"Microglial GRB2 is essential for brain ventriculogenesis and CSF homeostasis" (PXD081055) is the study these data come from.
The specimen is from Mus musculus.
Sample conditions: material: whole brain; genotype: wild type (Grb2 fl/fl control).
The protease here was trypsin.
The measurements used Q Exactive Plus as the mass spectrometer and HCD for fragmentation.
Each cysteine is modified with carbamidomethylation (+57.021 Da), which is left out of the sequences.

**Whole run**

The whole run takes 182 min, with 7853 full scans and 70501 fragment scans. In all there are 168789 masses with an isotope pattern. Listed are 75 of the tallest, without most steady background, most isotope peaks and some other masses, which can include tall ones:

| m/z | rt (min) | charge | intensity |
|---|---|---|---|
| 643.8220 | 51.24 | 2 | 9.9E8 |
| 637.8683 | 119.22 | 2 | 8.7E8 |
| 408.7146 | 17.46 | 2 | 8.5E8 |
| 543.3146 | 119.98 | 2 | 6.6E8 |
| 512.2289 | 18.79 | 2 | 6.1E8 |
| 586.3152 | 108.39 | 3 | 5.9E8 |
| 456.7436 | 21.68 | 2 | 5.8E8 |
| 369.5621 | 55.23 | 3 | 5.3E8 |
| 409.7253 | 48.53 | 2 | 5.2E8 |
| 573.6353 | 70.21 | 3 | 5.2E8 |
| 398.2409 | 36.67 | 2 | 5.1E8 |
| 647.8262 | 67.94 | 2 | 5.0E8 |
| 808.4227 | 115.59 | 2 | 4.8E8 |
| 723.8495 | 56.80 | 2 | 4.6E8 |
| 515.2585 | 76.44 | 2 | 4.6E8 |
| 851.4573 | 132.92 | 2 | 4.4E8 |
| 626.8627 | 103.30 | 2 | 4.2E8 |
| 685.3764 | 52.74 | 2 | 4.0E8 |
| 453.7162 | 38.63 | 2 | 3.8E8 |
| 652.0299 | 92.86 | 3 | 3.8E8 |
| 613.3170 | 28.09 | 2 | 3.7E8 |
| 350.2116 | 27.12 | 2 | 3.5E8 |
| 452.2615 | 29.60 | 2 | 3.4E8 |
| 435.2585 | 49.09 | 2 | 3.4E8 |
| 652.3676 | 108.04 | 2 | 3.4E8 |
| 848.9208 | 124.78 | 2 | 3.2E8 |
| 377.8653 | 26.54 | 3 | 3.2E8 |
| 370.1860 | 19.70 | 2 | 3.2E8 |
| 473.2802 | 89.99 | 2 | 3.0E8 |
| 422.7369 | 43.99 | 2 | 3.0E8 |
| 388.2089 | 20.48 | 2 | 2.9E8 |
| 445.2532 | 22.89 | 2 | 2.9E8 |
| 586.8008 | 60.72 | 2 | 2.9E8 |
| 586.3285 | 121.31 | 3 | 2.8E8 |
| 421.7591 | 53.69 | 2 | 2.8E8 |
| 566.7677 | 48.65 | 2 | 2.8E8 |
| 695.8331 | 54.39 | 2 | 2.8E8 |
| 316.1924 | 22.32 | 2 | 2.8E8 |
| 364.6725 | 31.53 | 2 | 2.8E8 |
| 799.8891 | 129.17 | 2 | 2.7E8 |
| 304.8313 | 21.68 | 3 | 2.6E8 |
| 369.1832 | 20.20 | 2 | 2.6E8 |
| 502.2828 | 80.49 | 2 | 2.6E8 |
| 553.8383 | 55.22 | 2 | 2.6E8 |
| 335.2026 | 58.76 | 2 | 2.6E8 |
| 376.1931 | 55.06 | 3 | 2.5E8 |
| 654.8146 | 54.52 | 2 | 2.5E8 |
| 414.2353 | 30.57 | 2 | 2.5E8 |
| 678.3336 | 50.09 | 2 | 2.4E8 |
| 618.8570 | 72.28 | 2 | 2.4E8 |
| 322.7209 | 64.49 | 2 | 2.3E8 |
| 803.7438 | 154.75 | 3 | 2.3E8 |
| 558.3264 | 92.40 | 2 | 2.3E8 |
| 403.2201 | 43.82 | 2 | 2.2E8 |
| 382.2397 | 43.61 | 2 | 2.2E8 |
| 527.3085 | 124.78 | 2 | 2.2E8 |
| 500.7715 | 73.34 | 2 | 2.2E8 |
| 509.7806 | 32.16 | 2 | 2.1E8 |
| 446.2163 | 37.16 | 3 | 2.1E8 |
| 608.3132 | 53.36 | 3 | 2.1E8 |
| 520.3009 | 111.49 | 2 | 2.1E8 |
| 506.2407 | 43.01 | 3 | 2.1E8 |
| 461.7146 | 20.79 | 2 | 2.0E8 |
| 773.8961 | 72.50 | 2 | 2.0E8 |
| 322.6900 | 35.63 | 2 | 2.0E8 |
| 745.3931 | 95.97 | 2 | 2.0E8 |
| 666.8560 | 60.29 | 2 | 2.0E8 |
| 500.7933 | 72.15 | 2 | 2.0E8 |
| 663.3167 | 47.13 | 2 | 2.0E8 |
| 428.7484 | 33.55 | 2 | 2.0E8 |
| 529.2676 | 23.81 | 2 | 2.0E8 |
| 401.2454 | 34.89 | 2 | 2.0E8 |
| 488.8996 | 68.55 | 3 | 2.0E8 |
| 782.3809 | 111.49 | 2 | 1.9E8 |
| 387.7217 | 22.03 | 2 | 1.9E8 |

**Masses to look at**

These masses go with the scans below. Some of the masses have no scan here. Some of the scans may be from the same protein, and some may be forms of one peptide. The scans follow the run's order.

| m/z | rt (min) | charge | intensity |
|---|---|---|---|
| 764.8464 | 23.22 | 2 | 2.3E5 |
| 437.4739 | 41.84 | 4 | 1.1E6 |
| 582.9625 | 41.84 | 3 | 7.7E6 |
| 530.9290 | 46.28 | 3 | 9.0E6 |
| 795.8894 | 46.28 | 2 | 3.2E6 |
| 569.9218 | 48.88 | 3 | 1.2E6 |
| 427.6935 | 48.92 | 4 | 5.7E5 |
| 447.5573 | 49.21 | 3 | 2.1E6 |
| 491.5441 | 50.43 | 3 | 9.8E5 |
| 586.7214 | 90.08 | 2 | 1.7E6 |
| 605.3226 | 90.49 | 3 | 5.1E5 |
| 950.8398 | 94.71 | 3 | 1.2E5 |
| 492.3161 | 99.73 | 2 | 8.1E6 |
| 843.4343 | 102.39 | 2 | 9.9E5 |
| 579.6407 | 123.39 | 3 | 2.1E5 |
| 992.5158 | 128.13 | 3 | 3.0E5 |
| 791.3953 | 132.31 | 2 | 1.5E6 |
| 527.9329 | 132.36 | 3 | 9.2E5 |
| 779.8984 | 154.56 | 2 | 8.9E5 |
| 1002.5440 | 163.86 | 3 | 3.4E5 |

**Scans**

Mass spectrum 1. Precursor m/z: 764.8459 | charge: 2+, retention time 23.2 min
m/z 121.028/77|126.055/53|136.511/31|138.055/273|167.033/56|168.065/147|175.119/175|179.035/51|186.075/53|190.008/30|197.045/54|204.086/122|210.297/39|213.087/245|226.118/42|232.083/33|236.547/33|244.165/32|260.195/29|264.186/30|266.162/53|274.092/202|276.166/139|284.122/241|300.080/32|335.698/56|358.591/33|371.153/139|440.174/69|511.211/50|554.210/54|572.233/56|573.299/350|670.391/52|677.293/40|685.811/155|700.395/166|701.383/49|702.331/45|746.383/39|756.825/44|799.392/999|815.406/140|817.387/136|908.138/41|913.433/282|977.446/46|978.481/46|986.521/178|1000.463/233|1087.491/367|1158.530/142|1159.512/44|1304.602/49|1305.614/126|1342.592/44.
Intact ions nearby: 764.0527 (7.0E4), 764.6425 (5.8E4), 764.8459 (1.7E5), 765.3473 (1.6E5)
Marked peaks: {"y_1 +R": 175.12, "y_2 +T": 276.17, "y_5 +PAE": 573.30, "y_6 +E": 702.33, "y_7 +P": 799.39, "y_8 +N": 913.43, "y_9 +S": 1000.46, "y_10 +S": 1087.49, "y_11 +A": 1158.53, "y_13 2+ +PD": 685.81, "b_4": 371.15, "y_13-NH3 2+": 677.29, "b_6-H2O": 511.21, "PD internal": 213.09, "PDA internal": 284.12, "PDASSN internal": 572.23}
Likeliest peptide: ASPDASSNPEPAETR
Estimated probability: 0.99
Source protein: Bridging integrator 2 (Bin2, D3Z6Q9)

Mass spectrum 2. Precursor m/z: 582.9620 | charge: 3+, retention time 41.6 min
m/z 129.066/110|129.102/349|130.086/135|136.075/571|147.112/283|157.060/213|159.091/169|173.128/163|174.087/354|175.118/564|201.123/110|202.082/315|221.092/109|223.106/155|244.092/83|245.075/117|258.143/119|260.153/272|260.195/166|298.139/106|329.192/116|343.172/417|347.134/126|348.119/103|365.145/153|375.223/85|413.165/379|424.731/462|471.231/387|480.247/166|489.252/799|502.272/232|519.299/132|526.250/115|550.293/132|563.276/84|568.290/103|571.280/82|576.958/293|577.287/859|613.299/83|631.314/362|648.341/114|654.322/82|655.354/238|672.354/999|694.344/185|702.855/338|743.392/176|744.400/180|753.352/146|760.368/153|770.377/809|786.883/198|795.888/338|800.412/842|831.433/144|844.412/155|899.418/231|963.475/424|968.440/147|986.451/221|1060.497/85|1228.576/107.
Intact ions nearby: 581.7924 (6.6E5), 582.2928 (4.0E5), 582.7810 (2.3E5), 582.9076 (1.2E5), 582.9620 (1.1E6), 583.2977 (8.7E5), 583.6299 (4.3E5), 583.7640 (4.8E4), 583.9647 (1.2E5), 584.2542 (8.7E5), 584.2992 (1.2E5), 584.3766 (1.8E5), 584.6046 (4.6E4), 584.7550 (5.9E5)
Marked peaks: {"y_1 +R": 175.12, "y_4 +STR": 519.30, "y_4 2+": 260.15, "y_5 +E": 648.34, "y_7 2+ +SL": 424.73, "y_8 2+ +E": 489.25, "y_12 2+": 702.86, "y_13 2+ +D": 760.37, "y_14 2+ +A": 795.89, "b_3 +RAD": 343.17, "b_4 +Q": 471.23, "b_6 +LA": 655.35, "b_7 +D": 770.38, "b_8 +E": 899.42, "b_9 +S": 986.45, "b_11 +LE": 1228.58, "b_14 2+ +STR": 786.88, "y_4-NH3": 502.27, "y_5-NH3": 631.31, "y_6-NH3": 744.40, "y_7-NH3": 831.43, "y_8-H2O 2+": 480.25, "y_12-NH3 2+": 694.34, "b_7-NH3": 753.35, "b_9-H2O": 968.44, "parent-H2O 3+": 576.96, "parent-NH3 3+": 577.29, "SL-CO internal": 173.13, "SL internal": 201.12, "DQ internal": 244.09, "DE internal": 245.08}
Likeliest peptide: RADQLADESLESTRR
Estimated probability: 0.99
Source protein: Synaptosomal-associated protein 25 (Snap25, P60879)

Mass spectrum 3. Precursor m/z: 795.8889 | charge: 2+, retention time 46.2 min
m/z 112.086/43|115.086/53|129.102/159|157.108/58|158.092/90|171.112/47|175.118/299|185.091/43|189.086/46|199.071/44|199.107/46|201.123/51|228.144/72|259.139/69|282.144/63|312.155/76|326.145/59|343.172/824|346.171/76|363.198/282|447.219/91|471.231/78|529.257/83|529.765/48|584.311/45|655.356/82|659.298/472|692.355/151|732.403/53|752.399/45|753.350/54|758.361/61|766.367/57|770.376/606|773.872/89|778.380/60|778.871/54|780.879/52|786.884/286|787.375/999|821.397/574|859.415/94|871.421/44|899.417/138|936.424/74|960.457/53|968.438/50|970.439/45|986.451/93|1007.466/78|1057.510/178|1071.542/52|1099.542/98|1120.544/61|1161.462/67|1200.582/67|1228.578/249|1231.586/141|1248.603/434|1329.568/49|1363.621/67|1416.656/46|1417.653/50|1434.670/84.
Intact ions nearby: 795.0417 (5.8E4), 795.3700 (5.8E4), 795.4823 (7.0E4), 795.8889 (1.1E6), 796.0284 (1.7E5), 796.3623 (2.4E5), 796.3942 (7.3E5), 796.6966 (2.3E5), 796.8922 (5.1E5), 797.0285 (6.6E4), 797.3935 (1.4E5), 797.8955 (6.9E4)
Against scan 2, the neutral mass is about 156.10 Da lighter. Recurring here: that scan's b_3, b_4, b_6, b_7, b_8, b_9, b_11 and y_1. Moved by the same mass: scan 2's y_4 to 363.20 (y_3 here).
Marked peaks: {"y_1 +R": 175.12, "y_3 +ST": 363.20, "y_6 +SLE": 692.36, "y_7 +E": 821.40, "y_8 +D": 936.42, "y_9 +A": 1007.47, "y_10 +L": 1120.54, "y_11 +Q": 1248.60, "y_12 +D": 1363.62, "y_13 +A": 1434.67, "b_2 +RA": 228.14, "b_3 +D": 343.17, "b_4 +Q": 471.23, "b_5 +L": 584.31, "b_6 +A": 655.36, "b_7 +D": 770.38, "b_8 +E": 899.42, "b_9 +S": 986.45, "b_10 +L": 1099.54, "b_11 +E": 1228.58, "b_13 +ST": 1416.66, "y_1-H2O": 157.11, "y_1-NH3": 158.09, "y_2-NH3": 259.14, "y_3-NH3": 346.17, "y_11-NH3": 1231.59, "b_3-NH3": 326.15, "b_7-NH3": 753.35, "b_9-H2O": 968.44, "a_8": 871.42, "a_10": 1071.54, "a_11": 1200.58, "parent-H2O 2+": 786.88, "parent-NH3 2+": 787.38, "ST internal": 189.09, "SL internal": 201.12, "imm R-NH3": 112.09, "b_13 iso1": 1417.65}
Likeliest peptide: RADQLADESLESTR
Estimated probability: 0.99
Source protein: Synaptosomal-associated protein 25 (Snap25, P60879)

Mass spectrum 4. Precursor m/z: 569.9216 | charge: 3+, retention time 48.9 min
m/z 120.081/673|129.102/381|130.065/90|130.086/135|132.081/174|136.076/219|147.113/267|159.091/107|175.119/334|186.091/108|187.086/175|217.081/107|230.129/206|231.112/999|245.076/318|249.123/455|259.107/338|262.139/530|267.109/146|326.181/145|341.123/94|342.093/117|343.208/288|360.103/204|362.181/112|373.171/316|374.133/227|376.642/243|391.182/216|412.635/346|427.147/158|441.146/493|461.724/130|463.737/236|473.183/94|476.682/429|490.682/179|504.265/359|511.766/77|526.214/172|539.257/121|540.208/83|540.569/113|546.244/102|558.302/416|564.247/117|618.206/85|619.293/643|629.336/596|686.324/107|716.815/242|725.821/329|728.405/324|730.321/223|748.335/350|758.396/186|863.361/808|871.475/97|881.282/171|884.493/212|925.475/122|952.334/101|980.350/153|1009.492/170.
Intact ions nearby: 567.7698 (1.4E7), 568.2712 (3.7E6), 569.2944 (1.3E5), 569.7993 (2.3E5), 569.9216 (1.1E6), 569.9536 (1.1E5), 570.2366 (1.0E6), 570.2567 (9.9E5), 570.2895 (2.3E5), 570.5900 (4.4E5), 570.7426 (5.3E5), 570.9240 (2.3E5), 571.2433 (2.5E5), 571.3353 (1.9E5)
Marked peaks: {"y_1 +R": 175.12, "y_3 +PA": 343.21, "y_5 +SQ": 558.30, "y_6 +A": 629.34, "y_7 +V": 728.41, "y_9 +GV": 884.49, "y_14 2+": 725.82, "y_15 3+ +W": 546.24, "b_8": 881.28, "b_9 +V": 980.35, "y_3-NH3": 326.18, "y_14-H2O 2+": 716.82, "a_2": 230.13, "parent-NH3 3+": 564.25, "imm W": 159.09}
Likeliest peptide: AWGNNQDGVVASQPAR plus a calcium ion in place of two protons (+37.947 Da), site not determined
Estimated probability: 0.90
Source protein: Synaptosomal-associated protein 25 (Snap25, P60879)

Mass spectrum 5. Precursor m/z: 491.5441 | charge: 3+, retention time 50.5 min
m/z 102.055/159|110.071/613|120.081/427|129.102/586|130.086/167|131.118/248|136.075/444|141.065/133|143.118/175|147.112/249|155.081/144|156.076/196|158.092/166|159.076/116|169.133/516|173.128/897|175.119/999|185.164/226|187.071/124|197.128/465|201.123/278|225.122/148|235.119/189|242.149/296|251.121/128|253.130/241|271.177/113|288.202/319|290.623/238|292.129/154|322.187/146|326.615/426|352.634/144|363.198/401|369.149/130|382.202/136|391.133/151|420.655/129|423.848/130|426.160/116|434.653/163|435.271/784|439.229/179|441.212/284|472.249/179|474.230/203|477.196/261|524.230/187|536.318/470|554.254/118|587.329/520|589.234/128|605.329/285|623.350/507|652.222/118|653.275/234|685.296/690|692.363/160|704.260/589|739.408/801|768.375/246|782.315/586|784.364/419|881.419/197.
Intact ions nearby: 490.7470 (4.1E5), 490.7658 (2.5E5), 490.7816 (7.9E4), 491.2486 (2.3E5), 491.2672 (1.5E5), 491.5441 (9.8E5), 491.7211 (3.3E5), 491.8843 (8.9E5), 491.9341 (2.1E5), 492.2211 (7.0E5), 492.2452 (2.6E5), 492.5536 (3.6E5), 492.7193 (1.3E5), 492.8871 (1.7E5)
Marked peaks: {"y_1 +R": 175.12, "y_3 +ST": 363.20, "y_5 +LE": 605.33, "y_6 +S": 692.36, "b_2 +AD": 187.07, "b_6": 652.22, "y_1-NH3": 158.09, "y_4-H2O": 474.23, "a_2": 159.08, "imm E": 102.06}
Likeliest peptide: ADQLADESLESTR and a calcium ion in place of two protons (+37.947 Da), position not fixed by the fragments
Estimated probability: 0.40
Also possible: something else [0.60]
Source protein: Synaptosomal-associated protein 25 (Snap25, P60879), if the peptide is right

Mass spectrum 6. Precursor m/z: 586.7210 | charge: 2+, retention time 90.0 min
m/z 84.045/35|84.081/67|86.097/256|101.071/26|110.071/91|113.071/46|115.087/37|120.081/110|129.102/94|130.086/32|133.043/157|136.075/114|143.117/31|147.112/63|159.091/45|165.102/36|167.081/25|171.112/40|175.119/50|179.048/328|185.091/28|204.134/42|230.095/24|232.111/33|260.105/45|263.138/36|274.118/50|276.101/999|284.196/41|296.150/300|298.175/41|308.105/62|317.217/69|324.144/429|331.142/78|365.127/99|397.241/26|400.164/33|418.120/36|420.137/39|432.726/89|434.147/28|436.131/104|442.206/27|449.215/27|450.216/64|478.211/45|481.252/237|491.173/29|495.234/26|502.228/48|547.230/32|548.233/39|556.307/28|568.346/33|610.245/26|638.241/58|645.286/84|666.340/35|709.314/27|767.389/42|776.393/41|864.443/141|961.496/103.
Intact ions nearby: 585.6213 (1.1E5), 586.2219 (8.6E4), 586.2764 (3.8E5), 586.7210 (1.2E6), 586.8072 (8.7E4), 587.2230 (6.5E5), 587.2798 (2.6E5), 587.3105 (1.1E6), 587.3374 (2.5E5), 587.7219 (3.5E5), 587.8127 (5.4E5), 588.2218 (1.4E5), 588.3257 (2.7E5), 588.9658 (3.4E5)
Marked peaks: {"y_1 +C": 179.05, "y_2 +P": 276.10, "y_3 +C": 436.13, "b_2 +FC": 308.11, "b_3 +G": 365.13, "b_4 +L": 478.21, "b_5 +C": 638.24, "y_3-H2O": 418.12, "a_4": 450.22, "a_5": 610.25, "CGL internal": 331.14, "CVC internal": 420.14, "CGLC internal": 491.17, "imm L/I": 86.10, "imm F": 120.08, "imm C(cam)": 133.04}
Likeliest peptide: FCGLCVCPC
Estimated probability: 0.99
Source protein: Synaptosomal-associated protein 25 (Snap25, P60879)

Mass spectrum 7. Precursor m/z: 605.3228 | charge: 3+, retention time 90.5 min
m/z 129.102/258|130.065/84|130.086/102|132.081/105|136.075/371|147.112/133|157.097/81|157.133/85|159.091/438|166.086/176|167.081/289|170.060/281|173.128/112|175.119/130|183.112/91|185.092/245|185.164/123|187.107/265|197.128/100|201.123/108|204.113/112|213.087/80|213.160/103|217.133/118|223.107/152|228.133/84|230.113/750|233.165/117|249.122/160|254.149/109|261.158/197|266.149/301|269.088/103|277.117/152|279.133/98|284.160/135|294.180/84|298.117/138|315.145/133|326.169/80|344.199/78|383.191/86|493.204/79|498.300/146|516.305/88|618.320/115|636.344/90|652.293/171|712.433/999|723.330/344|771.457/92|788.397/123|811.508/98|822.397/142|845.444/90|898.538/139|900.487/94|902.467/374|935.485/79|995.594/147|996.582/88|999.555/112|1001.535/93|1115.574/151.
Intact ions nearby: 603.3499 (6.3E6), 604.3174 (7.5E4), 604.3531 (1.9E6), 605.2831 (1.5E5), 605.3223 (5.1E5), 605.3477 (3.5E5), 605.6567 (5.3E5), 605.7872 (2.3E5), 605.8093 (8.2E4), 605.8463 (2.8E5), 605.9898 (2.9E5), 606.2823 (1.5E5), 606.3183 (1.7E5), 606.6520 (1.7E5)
Marked peaks: {"y_1 +K": 147.11, "y_5": 618.32, "y_7 +NI": 845.44, "y_8 +G": 902.47, "y_9 +V": 1001.54, "y_10 +N": 1115.57, "b_2 +WQ": 315.15, "y_1-H2O": 129.10, "y_1-NH3": 130.09, "y_3-NH3 2+": 187.11, "b_2-NH3": 298.12, "imm W": 159.09}
Likeliest peptide: WQVTAINVGNINNDKK
Estimated probability: 0.90
Source protein: Glutamate receptor 2 (Gria2, P23819)
Further peaks fit a co-eluting peptide: EFLVAGGEDFK, charge 2, m/z 606.30; its peaks: b_2 277.12, y_2 294.18, y_6 652.29, y_7 723.33, y_8 822.40, y_9 935.49

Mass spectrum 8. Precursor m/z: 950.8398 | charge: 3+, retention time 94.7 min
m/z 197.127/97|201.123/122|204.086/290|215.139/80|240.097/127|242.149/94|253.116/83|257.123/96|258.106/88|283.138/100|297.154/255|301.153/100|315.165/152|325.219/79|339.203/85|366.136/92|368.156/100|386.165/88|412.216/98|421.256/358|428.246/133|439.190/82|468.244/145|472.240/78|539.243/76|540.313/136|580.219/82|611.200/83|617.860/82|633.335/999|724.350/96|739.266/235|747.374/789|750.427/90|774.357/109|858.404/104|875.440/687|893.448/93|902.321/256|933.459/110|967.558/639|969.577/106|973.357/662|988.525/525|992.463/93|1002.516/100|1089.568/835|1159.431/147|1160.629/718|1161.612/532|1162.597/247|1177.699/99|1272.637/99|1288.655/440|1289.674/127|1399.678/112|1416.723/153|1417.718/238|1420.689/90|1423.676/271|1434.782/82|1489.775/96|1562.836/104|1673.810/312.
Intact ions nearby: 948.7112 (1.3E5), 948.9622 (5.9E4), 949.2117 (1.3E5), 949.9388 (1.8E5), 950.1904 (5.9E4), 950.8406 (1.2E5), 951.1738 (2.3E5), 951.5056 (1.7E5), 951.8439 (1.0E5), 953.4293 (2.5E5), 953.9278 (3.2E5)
Marked peaks: {"y_3 +FVR": 421.26, "y_5 +PD": 633.34, "y_6 +N": 747.37, "y_7 +Q": 875.44, "y_8 +L": 988.53, "y_9 +T": 1089.57, "y_11 +QA": 1288.66, "y_12 +Q": 1416.72, "y_15 +GAE": 1673.81, "b_3 +VSQ": 315.17, "b_4 +I": 428.25, "b_9": 967.56, "b_11 +PI": 1177.70, "b_12 2+ +G": 617.86, "b_14 +AE": 1434.78, "b_15 +Q": 1562.84, "y_7-NH3": 858.40, "y_12-NH3": 1399.68, "b_3-H2O": 297.15, "PV internal": 197.13, "TL internal": 215.14, "EQ-H2O internal": 240.10, "QI internal": 242.15, "QQ internal": 257.12, "EQ internal": 258.11, "QPI internal": 339.20, "EQQ-H2O internal": 368.16, "EQQ internal": 386.17, "PVSQ internal": 412.22, "PIGAE internal": 468.24, "y_12 iso1": 1417.72}
Likeliest peptide: VSQIKPVSQPIGAEQQATLQNPDFVR
Estimated probability: 0.99
Source protein: Serine/threonine-protein kinase WNK3 (Wnk3, Q80XP9)

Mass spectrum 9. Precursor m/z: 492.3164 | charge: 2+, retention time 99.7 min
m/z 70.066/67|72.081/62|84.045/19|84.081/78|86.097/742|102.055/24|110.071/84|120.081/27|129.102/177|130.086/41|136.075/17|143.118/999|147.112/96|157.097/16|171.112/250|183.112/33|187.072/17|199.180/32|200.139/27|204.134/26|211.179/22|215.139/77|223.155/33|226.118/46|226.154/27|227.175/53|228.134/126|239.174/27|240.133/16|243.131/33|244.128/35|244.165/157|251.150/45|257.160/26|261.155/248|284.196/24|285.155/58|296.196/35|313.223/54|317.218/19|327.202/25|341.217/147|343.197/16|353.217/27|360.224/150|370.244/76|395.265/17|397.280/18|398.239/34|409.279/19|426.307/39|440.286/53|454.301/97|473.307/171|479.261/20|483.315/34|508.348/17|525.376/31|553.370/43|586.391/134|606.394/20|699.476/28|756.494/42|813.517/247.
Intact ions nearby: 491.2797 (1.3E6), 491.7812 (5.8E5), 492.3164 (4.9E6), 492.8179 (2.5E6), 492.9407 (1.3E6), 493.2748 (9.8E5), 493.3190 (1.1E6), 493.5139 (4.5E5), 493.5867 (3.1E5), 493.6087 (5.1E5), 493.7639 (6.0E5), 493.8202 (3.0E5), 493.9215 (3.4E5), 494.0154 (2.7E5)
Marked peaks: {"y_1 +K": 147.11, "y_2 +N": 261.16, "y_3 +V": 360.22, "y_4 +L": 473.31, "y_5 +I": 586.39, "y_6 +L": 699.48, "y_7 +G": 756.49, "y_8 +G": 813.52, "b_2 +GL": 171.11, "b_3 +G": 228.13, "b_4 +G": 285.16, "b_5 +L": 398.24, "y_1-H2O": 129.10, "y_1-NH3": 130.09, "y_2-NH3": 244.13, "y_3-NH3": 343.20, "b_7-H2O": 606.39, "a_2": 143.12, "a_3": 200.14, "a_4": 257.16, "a_5": 370.24, "parent-H2O 2+": 483.32, "LI-CO internal": 199.18, "LI internal": 227.18, "GLI internal": 284.20, "LVN internal": 327.20, "LGGL internal": 341.22, "GLIL internal": 397.28, "ILVN internal": 440.29, "imm V": 72.08, "imm K-NH3": 84.08, "imm L/I": 86.10}
Likeliest peptide: GLGGLILVNK
Estimated probability: 0.99
Source protein: Isoaspartyl peptidase/L-asparaginase (Asrgl1, Q8C0M9)

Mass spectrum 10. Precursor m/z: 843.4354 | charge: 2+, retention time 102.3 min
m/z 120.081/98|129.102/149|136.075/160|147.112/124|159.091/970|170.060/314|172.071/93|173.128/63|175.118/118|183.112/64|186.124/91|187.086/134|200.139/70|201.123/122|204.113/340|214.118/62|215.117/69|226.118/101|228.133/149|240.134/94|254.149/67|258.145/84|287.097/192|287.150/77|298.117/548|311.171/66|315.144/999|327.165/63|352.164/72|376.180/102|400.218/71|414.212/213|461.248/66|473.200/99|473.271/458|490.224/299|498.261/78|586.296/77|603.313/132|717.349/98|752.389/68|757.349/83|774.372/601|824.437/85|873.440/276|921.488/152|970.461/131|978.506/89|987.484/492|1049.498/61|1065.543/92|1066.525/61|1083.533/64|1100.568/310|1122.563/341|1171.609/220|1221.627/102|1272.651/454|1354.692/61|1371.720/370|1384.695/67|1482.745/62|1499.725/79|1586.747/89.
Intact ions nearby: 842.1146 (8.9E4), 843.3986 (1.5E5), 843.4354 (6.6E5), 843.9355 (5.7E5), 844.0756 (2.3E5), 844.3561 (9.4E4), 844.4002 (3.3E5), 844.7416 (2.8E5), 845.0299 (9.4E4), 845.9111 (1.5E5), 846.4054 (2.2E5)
Against scan 7, this peptide measures about 128.09 Da lighter. Recurring here: that scan's b_2 and y_1. Shifted by that mass: that scan's y_5 to 490.22 (y_4 here), y_7 to 717.35 (y_6 here), y_8 to 774.37 (y_7 here), y_9 to 873.44 (y_8 here), y_10 to 987.48 (y_9 here).
Marked peaks: {"y_1 +K": 147.11, "y_3 +ND": 376.18, "y_4 +N": 490.22, "y_5 +I": 603.31, "y_6 +N": 717.35, "y_7 +G": 774.37, "y_8 +V": 873.44, "y_9 +N": 987.48, "y_10 +I": 1100.57, "y_11 +A": 1171.61, "y_12 +T": 1272.65, "y_13 +V": 1371.72, "b_2 +WQ": 315.14, "b_3 +V": 414.21, "b_5 +TA": 586.30, "y_1-H2O": 129.10, "y_4-NH3": 473.20, "y_7-NH3": 757.35, "y_9-NH3": 970.46, "y_10-NH3": 1083.53, "y_13-NH3": 1354.69, "y_14-NH3": 1482.75, "b_2-NH3": 298.12, "b_10-H2O": 1065.54, "b_10-NH3": 1066.53, "a_2": 287.15, "GN internal": 172.07, "VT-CO internal": 173.13, "VT-H2O internal": 183.11, "NV-CO internal": 186.12, "QV-CO internal": 200.14, "VT internal": 201.12, "NV internal": 214.12, "QV internal": 228.13, "QVTA internal": 400.22, "imm W": 159.09}
Likeliest peptide: WQVTAINVGNINNDK
Estimated probability: 0.99
Source protein: Glutamate receptor 2 (Gria2, P23819)

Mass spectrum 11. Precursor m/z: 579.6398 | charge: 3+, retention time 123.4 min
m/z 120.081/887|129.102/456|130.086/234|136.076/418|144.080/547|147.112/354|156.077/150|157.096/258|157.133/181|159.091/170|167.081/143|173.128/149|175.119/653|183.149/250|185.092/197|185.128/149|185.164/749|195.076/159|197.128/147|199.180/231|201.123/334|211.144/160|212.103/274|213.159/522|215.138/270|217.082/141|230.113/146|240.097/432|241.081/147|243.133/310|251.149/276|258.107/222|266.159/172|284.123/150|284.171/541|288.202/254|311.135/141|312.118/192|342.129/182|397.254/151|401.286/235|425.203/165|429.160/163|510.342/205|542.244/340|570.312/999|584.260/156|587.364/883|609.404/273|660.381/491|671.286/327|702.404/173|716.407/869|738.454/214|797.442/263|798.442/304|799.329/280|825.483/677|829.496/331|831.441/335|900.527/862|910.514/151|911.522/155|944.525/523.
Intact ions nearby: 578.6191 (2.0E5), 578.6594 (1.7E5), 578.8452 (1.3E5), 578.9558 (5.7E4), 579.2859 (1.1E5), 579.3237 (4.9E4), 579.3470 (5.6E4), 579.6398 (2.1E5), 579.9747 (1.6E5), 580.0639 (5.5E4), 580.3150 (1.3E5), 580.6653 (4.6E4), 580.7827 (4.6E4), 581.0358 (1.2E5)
Marked peaks: {"y_1 +K": 147.11, "y_2 +H": 284.17, "y_3 +I": 397.25, "y_4 +L": 510.34, "y_5 +V": 609.40, "y_6 +E": 738.45, "y_7 +S": 825.48, "b_2 +SP": 185.09, "b_4 +ED": 429.16, "b_5 +L": 542.24, "b_6 +E": 671.29, "y_1-H2O": 129.10, "y_1-NH3": 130.09, "y_2-H2O": 266.16, "b_2-H2O": 167.08, "a_2": 157.10}
Likeliest peptide: SPEDLEQISEVLIHK
Estimated probability: 0.99
Source protein: VPS10 domain-containing receptor SorCS1 (Sorcs1, Q9JLC4)
Further peaks fit a co-eluting peptide: QEALEWLIR, charge 2, m/z 579.32; its peaks: y_1 175.12, b_2 258.11, y_2 288.20, y_3 401.29, y_4 587.36, y_5 716.41, y_6 829.50, y_7 900.53

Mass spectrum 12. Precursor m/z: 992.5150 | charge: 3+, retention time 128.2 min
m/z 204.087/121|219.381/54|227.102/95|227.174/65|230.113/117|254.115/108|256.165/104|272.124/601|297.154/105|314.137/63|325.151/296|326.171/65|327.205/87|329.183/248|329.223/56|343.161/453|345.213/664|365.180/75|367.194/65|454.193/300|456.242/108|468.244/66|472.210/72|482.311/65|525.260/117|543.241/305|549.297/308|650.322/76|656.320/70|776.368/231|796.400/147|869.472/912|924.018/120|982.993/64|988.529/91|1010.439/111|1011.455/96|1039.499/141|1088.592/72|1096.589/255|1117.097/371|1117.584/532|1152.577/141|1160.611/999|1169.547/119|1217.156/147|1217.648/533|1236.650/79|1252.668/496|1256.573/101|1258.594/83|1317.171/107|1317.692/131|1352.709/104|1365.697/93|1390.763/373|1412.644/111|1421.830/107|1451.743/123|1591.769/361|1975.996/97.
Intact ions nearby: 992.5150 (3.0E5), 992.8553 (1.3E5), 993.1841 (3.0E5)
Marked peaks: {"y_3 +PTK": 345.21, "y_8": 869.47, "y_10 +NL": 1096.59, "y_13 +LLV": 1421.83, "y_17 2+": 924.02, "y_18 2+ +E": 988.53, "y_20 2+ +AE": 1088.59, "y_21 2+ +G": 1117.10, "y_22 2+ +S": 1160.61, "y_23 2+ +I": 1217.16, "y_24 2+ +A": 1252.67, "y_25 2+ +E": 1317.17, "y_26 2+ +A": 1352.71, "b_3 +EAA": 272.12, "b_4 +A": 343.16, "b_5 +E": 472.21, "b_6 +A": 543.24, "b_7 +I": 656.32, "y_3-H2O": 327.21, "y_4-NH3": 456.24, "b_3-H2O": 254.12, "b_4-H2O": 325.15, "b_5-H2O": 454.19, "b_20-H2O": 1976.00, "LL internal": 227.17, "PDL internal": 326.17, "AISG internal": 329.18, "ELQP internal": 468.24}
Likeliest peptide: EAAAEAISGAEEGRPDLLVNLPGELQPTK
Estimated probability: 0.90
Source protein: Ribosomal protein S6 kinase delta-1 (Rps6kc1, Q8BLK9)

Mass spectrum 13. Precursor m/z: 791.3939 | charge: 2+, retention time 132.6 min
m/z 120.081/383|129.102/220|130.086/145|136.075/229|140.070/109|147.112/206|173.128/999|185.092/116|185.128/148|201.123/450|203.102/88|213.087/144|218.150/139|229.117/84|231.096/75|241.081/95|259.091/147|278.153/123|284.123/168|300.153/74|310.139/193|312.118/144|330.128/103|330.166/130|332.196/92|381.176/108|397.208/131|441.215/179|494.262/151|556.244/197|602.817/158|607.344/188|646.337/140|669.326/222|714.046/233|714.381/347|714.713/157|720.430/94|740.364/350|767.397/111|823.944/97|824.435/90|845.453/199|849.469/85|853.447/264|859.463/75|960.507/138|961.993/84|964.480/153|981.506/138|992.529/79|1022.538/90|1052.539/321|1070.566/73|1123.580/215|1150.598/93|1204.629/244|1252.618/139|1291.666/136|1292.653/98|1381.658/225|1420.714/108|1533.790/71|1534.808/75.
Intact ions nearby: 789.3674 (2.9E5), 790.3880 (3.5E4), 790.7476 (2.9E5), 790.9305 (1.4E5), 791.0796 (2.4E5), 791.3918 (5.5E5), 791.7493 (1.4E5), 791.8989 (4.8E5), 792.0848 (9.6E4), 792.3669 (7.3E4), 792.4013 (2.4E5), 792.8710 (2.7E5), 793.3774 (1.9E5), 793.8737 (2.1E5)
Marked peaks: {"y_1 +K": 147.11, "y_2 +M": 278.15, "y_3 +Y": 441.22, "y_4 +D": 556.24, "y_5 +L": 669.33, "y_6 +A": 740.36, "y_7 +L": 853.45, "y_8 +Q": 981.51, "y_9 +A": 1052.54, "y_10 +A": 1123.58, "y_11 +E": 1252.62, "y_12 +E": 1381.66, "b_2 +TV": 201.12, "b_3 +E": 330.17, "y_1-H2O": 129.10, "y_1-NH3": 130.09, "y_8-NH3": 964.48, "a_2": 173.13, "LA internal": 185.13, "VE internal": 229.12, "EE-CO internal": 231.10, "EE-H2O internal": 241.08, "EE internal": 259.09, "ALD internal": 300.15, "EEA-H2O internal": 312.12, "EEA internal": 330.13, "imm Y": 136.08}
Likeliest peptide: TVEEAAQLALDYMK
Estimated probability: 0.99
Source protein: Isoaspartyl peptidase/L-asparaginase (Asrgl1, Q8C0M9)

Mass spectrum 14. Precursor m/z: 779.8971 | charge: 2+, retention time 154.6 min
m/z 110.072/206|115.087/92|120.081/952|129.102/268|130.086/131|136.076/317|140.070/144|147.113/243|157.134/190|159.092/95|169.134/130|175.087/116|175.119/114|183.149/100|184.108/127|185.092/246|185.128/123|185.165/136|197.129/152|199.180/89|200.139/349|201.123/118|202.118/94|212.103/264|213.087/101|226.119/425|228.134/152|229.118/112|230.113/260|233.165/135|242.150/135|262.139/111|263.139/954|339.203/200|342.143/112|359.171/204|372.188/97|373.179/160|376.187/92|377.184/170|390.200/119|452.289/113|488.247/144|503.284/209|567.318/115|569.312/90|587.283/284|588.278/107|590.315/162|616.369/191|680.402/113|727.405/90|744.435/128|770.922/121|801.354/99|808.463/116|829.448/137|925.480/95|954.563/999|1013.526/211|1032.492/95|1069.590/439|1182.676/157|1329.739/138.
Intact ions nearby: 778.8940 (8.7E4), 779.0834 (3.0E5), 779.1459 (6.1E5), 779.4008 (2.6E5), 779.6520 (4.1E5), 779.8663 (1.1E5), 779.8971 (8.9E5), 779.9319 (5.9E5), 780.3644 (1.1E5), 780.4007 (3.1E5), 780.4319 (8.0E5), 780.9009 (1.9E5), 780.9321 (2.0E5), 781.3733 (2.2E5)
Marked peaks: -
Likeliest peptide: no peptide assigned

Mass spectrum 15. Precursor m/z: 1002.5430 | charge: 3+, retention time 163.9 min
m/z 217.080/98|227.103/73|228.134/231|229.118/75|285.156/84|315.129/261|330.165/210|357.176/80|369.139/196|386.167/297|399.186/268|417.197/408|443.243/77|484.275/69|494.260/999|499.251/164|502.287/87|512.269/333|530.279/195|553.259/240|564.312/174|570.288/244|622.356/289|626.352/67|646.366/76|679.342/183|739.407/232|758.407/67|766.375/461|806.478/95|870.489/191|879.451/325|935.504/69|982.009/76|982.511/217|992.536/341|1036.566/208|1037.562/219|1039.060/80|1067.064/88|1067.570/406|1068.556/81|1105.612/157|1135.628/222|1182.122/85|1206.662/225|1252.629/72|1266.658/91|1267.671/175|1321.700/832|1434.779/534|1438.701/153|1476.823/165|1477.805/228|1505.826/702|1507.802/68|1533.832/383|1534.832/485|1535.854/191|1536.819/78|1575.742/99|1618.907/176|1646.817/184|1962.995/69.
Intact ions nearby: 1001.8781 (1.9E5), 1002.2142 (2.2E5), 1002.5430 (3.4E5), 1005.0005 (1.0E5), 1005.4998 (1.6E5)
Marked peaks: -
Likeliest peptide: no confident match
Several fragments fit a peptide of similar m/z: SITDIINIGIGGSDLGPLMVTEALKPYSK, charge 3, m/z 1001.54; its peaks: b_4 417.20, y_4 494.26, b_5 530.28, y_5 622.36, y_7 806.48, b_8 870.49, y_9 1036.57, y_10 1135.63, y_14 1533.83

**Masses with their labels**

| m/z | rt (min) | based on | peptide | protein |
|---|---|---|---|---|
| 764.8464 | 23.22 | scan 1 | ASPDASSNPEPAETR | Bin2 |
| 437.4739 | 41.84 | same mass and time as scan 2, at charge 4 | RADQLADESLESTRR | Snap25 |
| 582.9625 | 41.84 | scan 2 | RADQLADESLESTRR | Snap25 |
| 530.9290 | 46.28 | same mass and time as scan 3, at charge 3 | RADQLADESLESTR | Snap25 |
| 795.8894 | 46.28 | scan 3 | RADQLADESLESTR | Snap25 |
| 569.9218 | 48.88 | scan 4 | AWGNNQDGVVASQPAR with a calcium ion in place of two protons (+37.947 Da); the site is not settled | Snap25 |
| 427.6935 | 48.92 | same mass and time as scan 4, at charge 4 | AWGNNQDGVVASQPAR + a calcium ion in place of two protons (+37.947 Da) (site open) | Snap25 |
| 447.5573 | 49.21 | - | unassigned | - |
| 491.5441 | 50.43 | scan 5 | ADQLADESLESTR and a calcium ion in place of two protons (+37.947 Da), position not fixed by the fragments (only a guess) | Snap25, if the peptide is right |
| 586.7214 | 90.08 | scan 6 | FCGLCVCPC | Snap25 |
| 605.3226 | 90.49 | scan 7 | WQVTAINVGNINNDKK | Gria2 |
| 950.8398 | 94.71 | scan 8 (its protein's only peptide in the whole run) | VSQIKPVSQPIGAEQQATLQNPDFVR | Wnk3 (rests on one peptide) |
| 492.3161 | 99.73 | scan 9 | GLGGLILVNK | Asrgl1 |
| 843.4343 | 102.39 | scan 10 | WQVTAINVGNINNDK | Gria2 |
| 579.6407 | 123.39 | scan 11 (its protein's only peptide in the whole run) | SPEDLEQISEVLIHK | Sorcs1 (rests on one peptide) |
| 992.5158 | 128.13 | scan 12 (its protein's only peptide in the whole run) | EAAAEAISGAEEGRPDLLVNLPGELQPTK | Rps6kc1 (rests on one peptide) |
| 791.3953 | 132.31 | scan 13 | TVEEAAQLALDYMK | Asrgl1 |
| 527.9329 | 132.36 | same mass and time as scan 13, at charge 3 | TVEEAAQLALDYMK | Asrgl1 |
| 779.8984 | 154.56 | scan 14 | unassigned | - |
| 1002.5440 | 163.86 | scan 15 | unassigned | - |

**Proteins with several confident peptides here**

- Scans 2, 3, 4 and 6: 4 peptides of Synaptosomal-associated protein 25 (Snap25, P60879). These scans cover residues 17-31, 84-92 and 104-119 of its 206 residues. Scan 5 may belong here too.
- Scans 7 and 10: 2 peptides of Glutamate receptor 2 (Gria2, P23819). These scans cover residues 173-188 of its 883 residues.
- Scans 9 and 13: 2 peptides of Isoaspartyl peptidase/L-asparaginase (Asrgl1, Q8C0M9). These scans cover residues 260-273 and 278-287 of its 326 residues.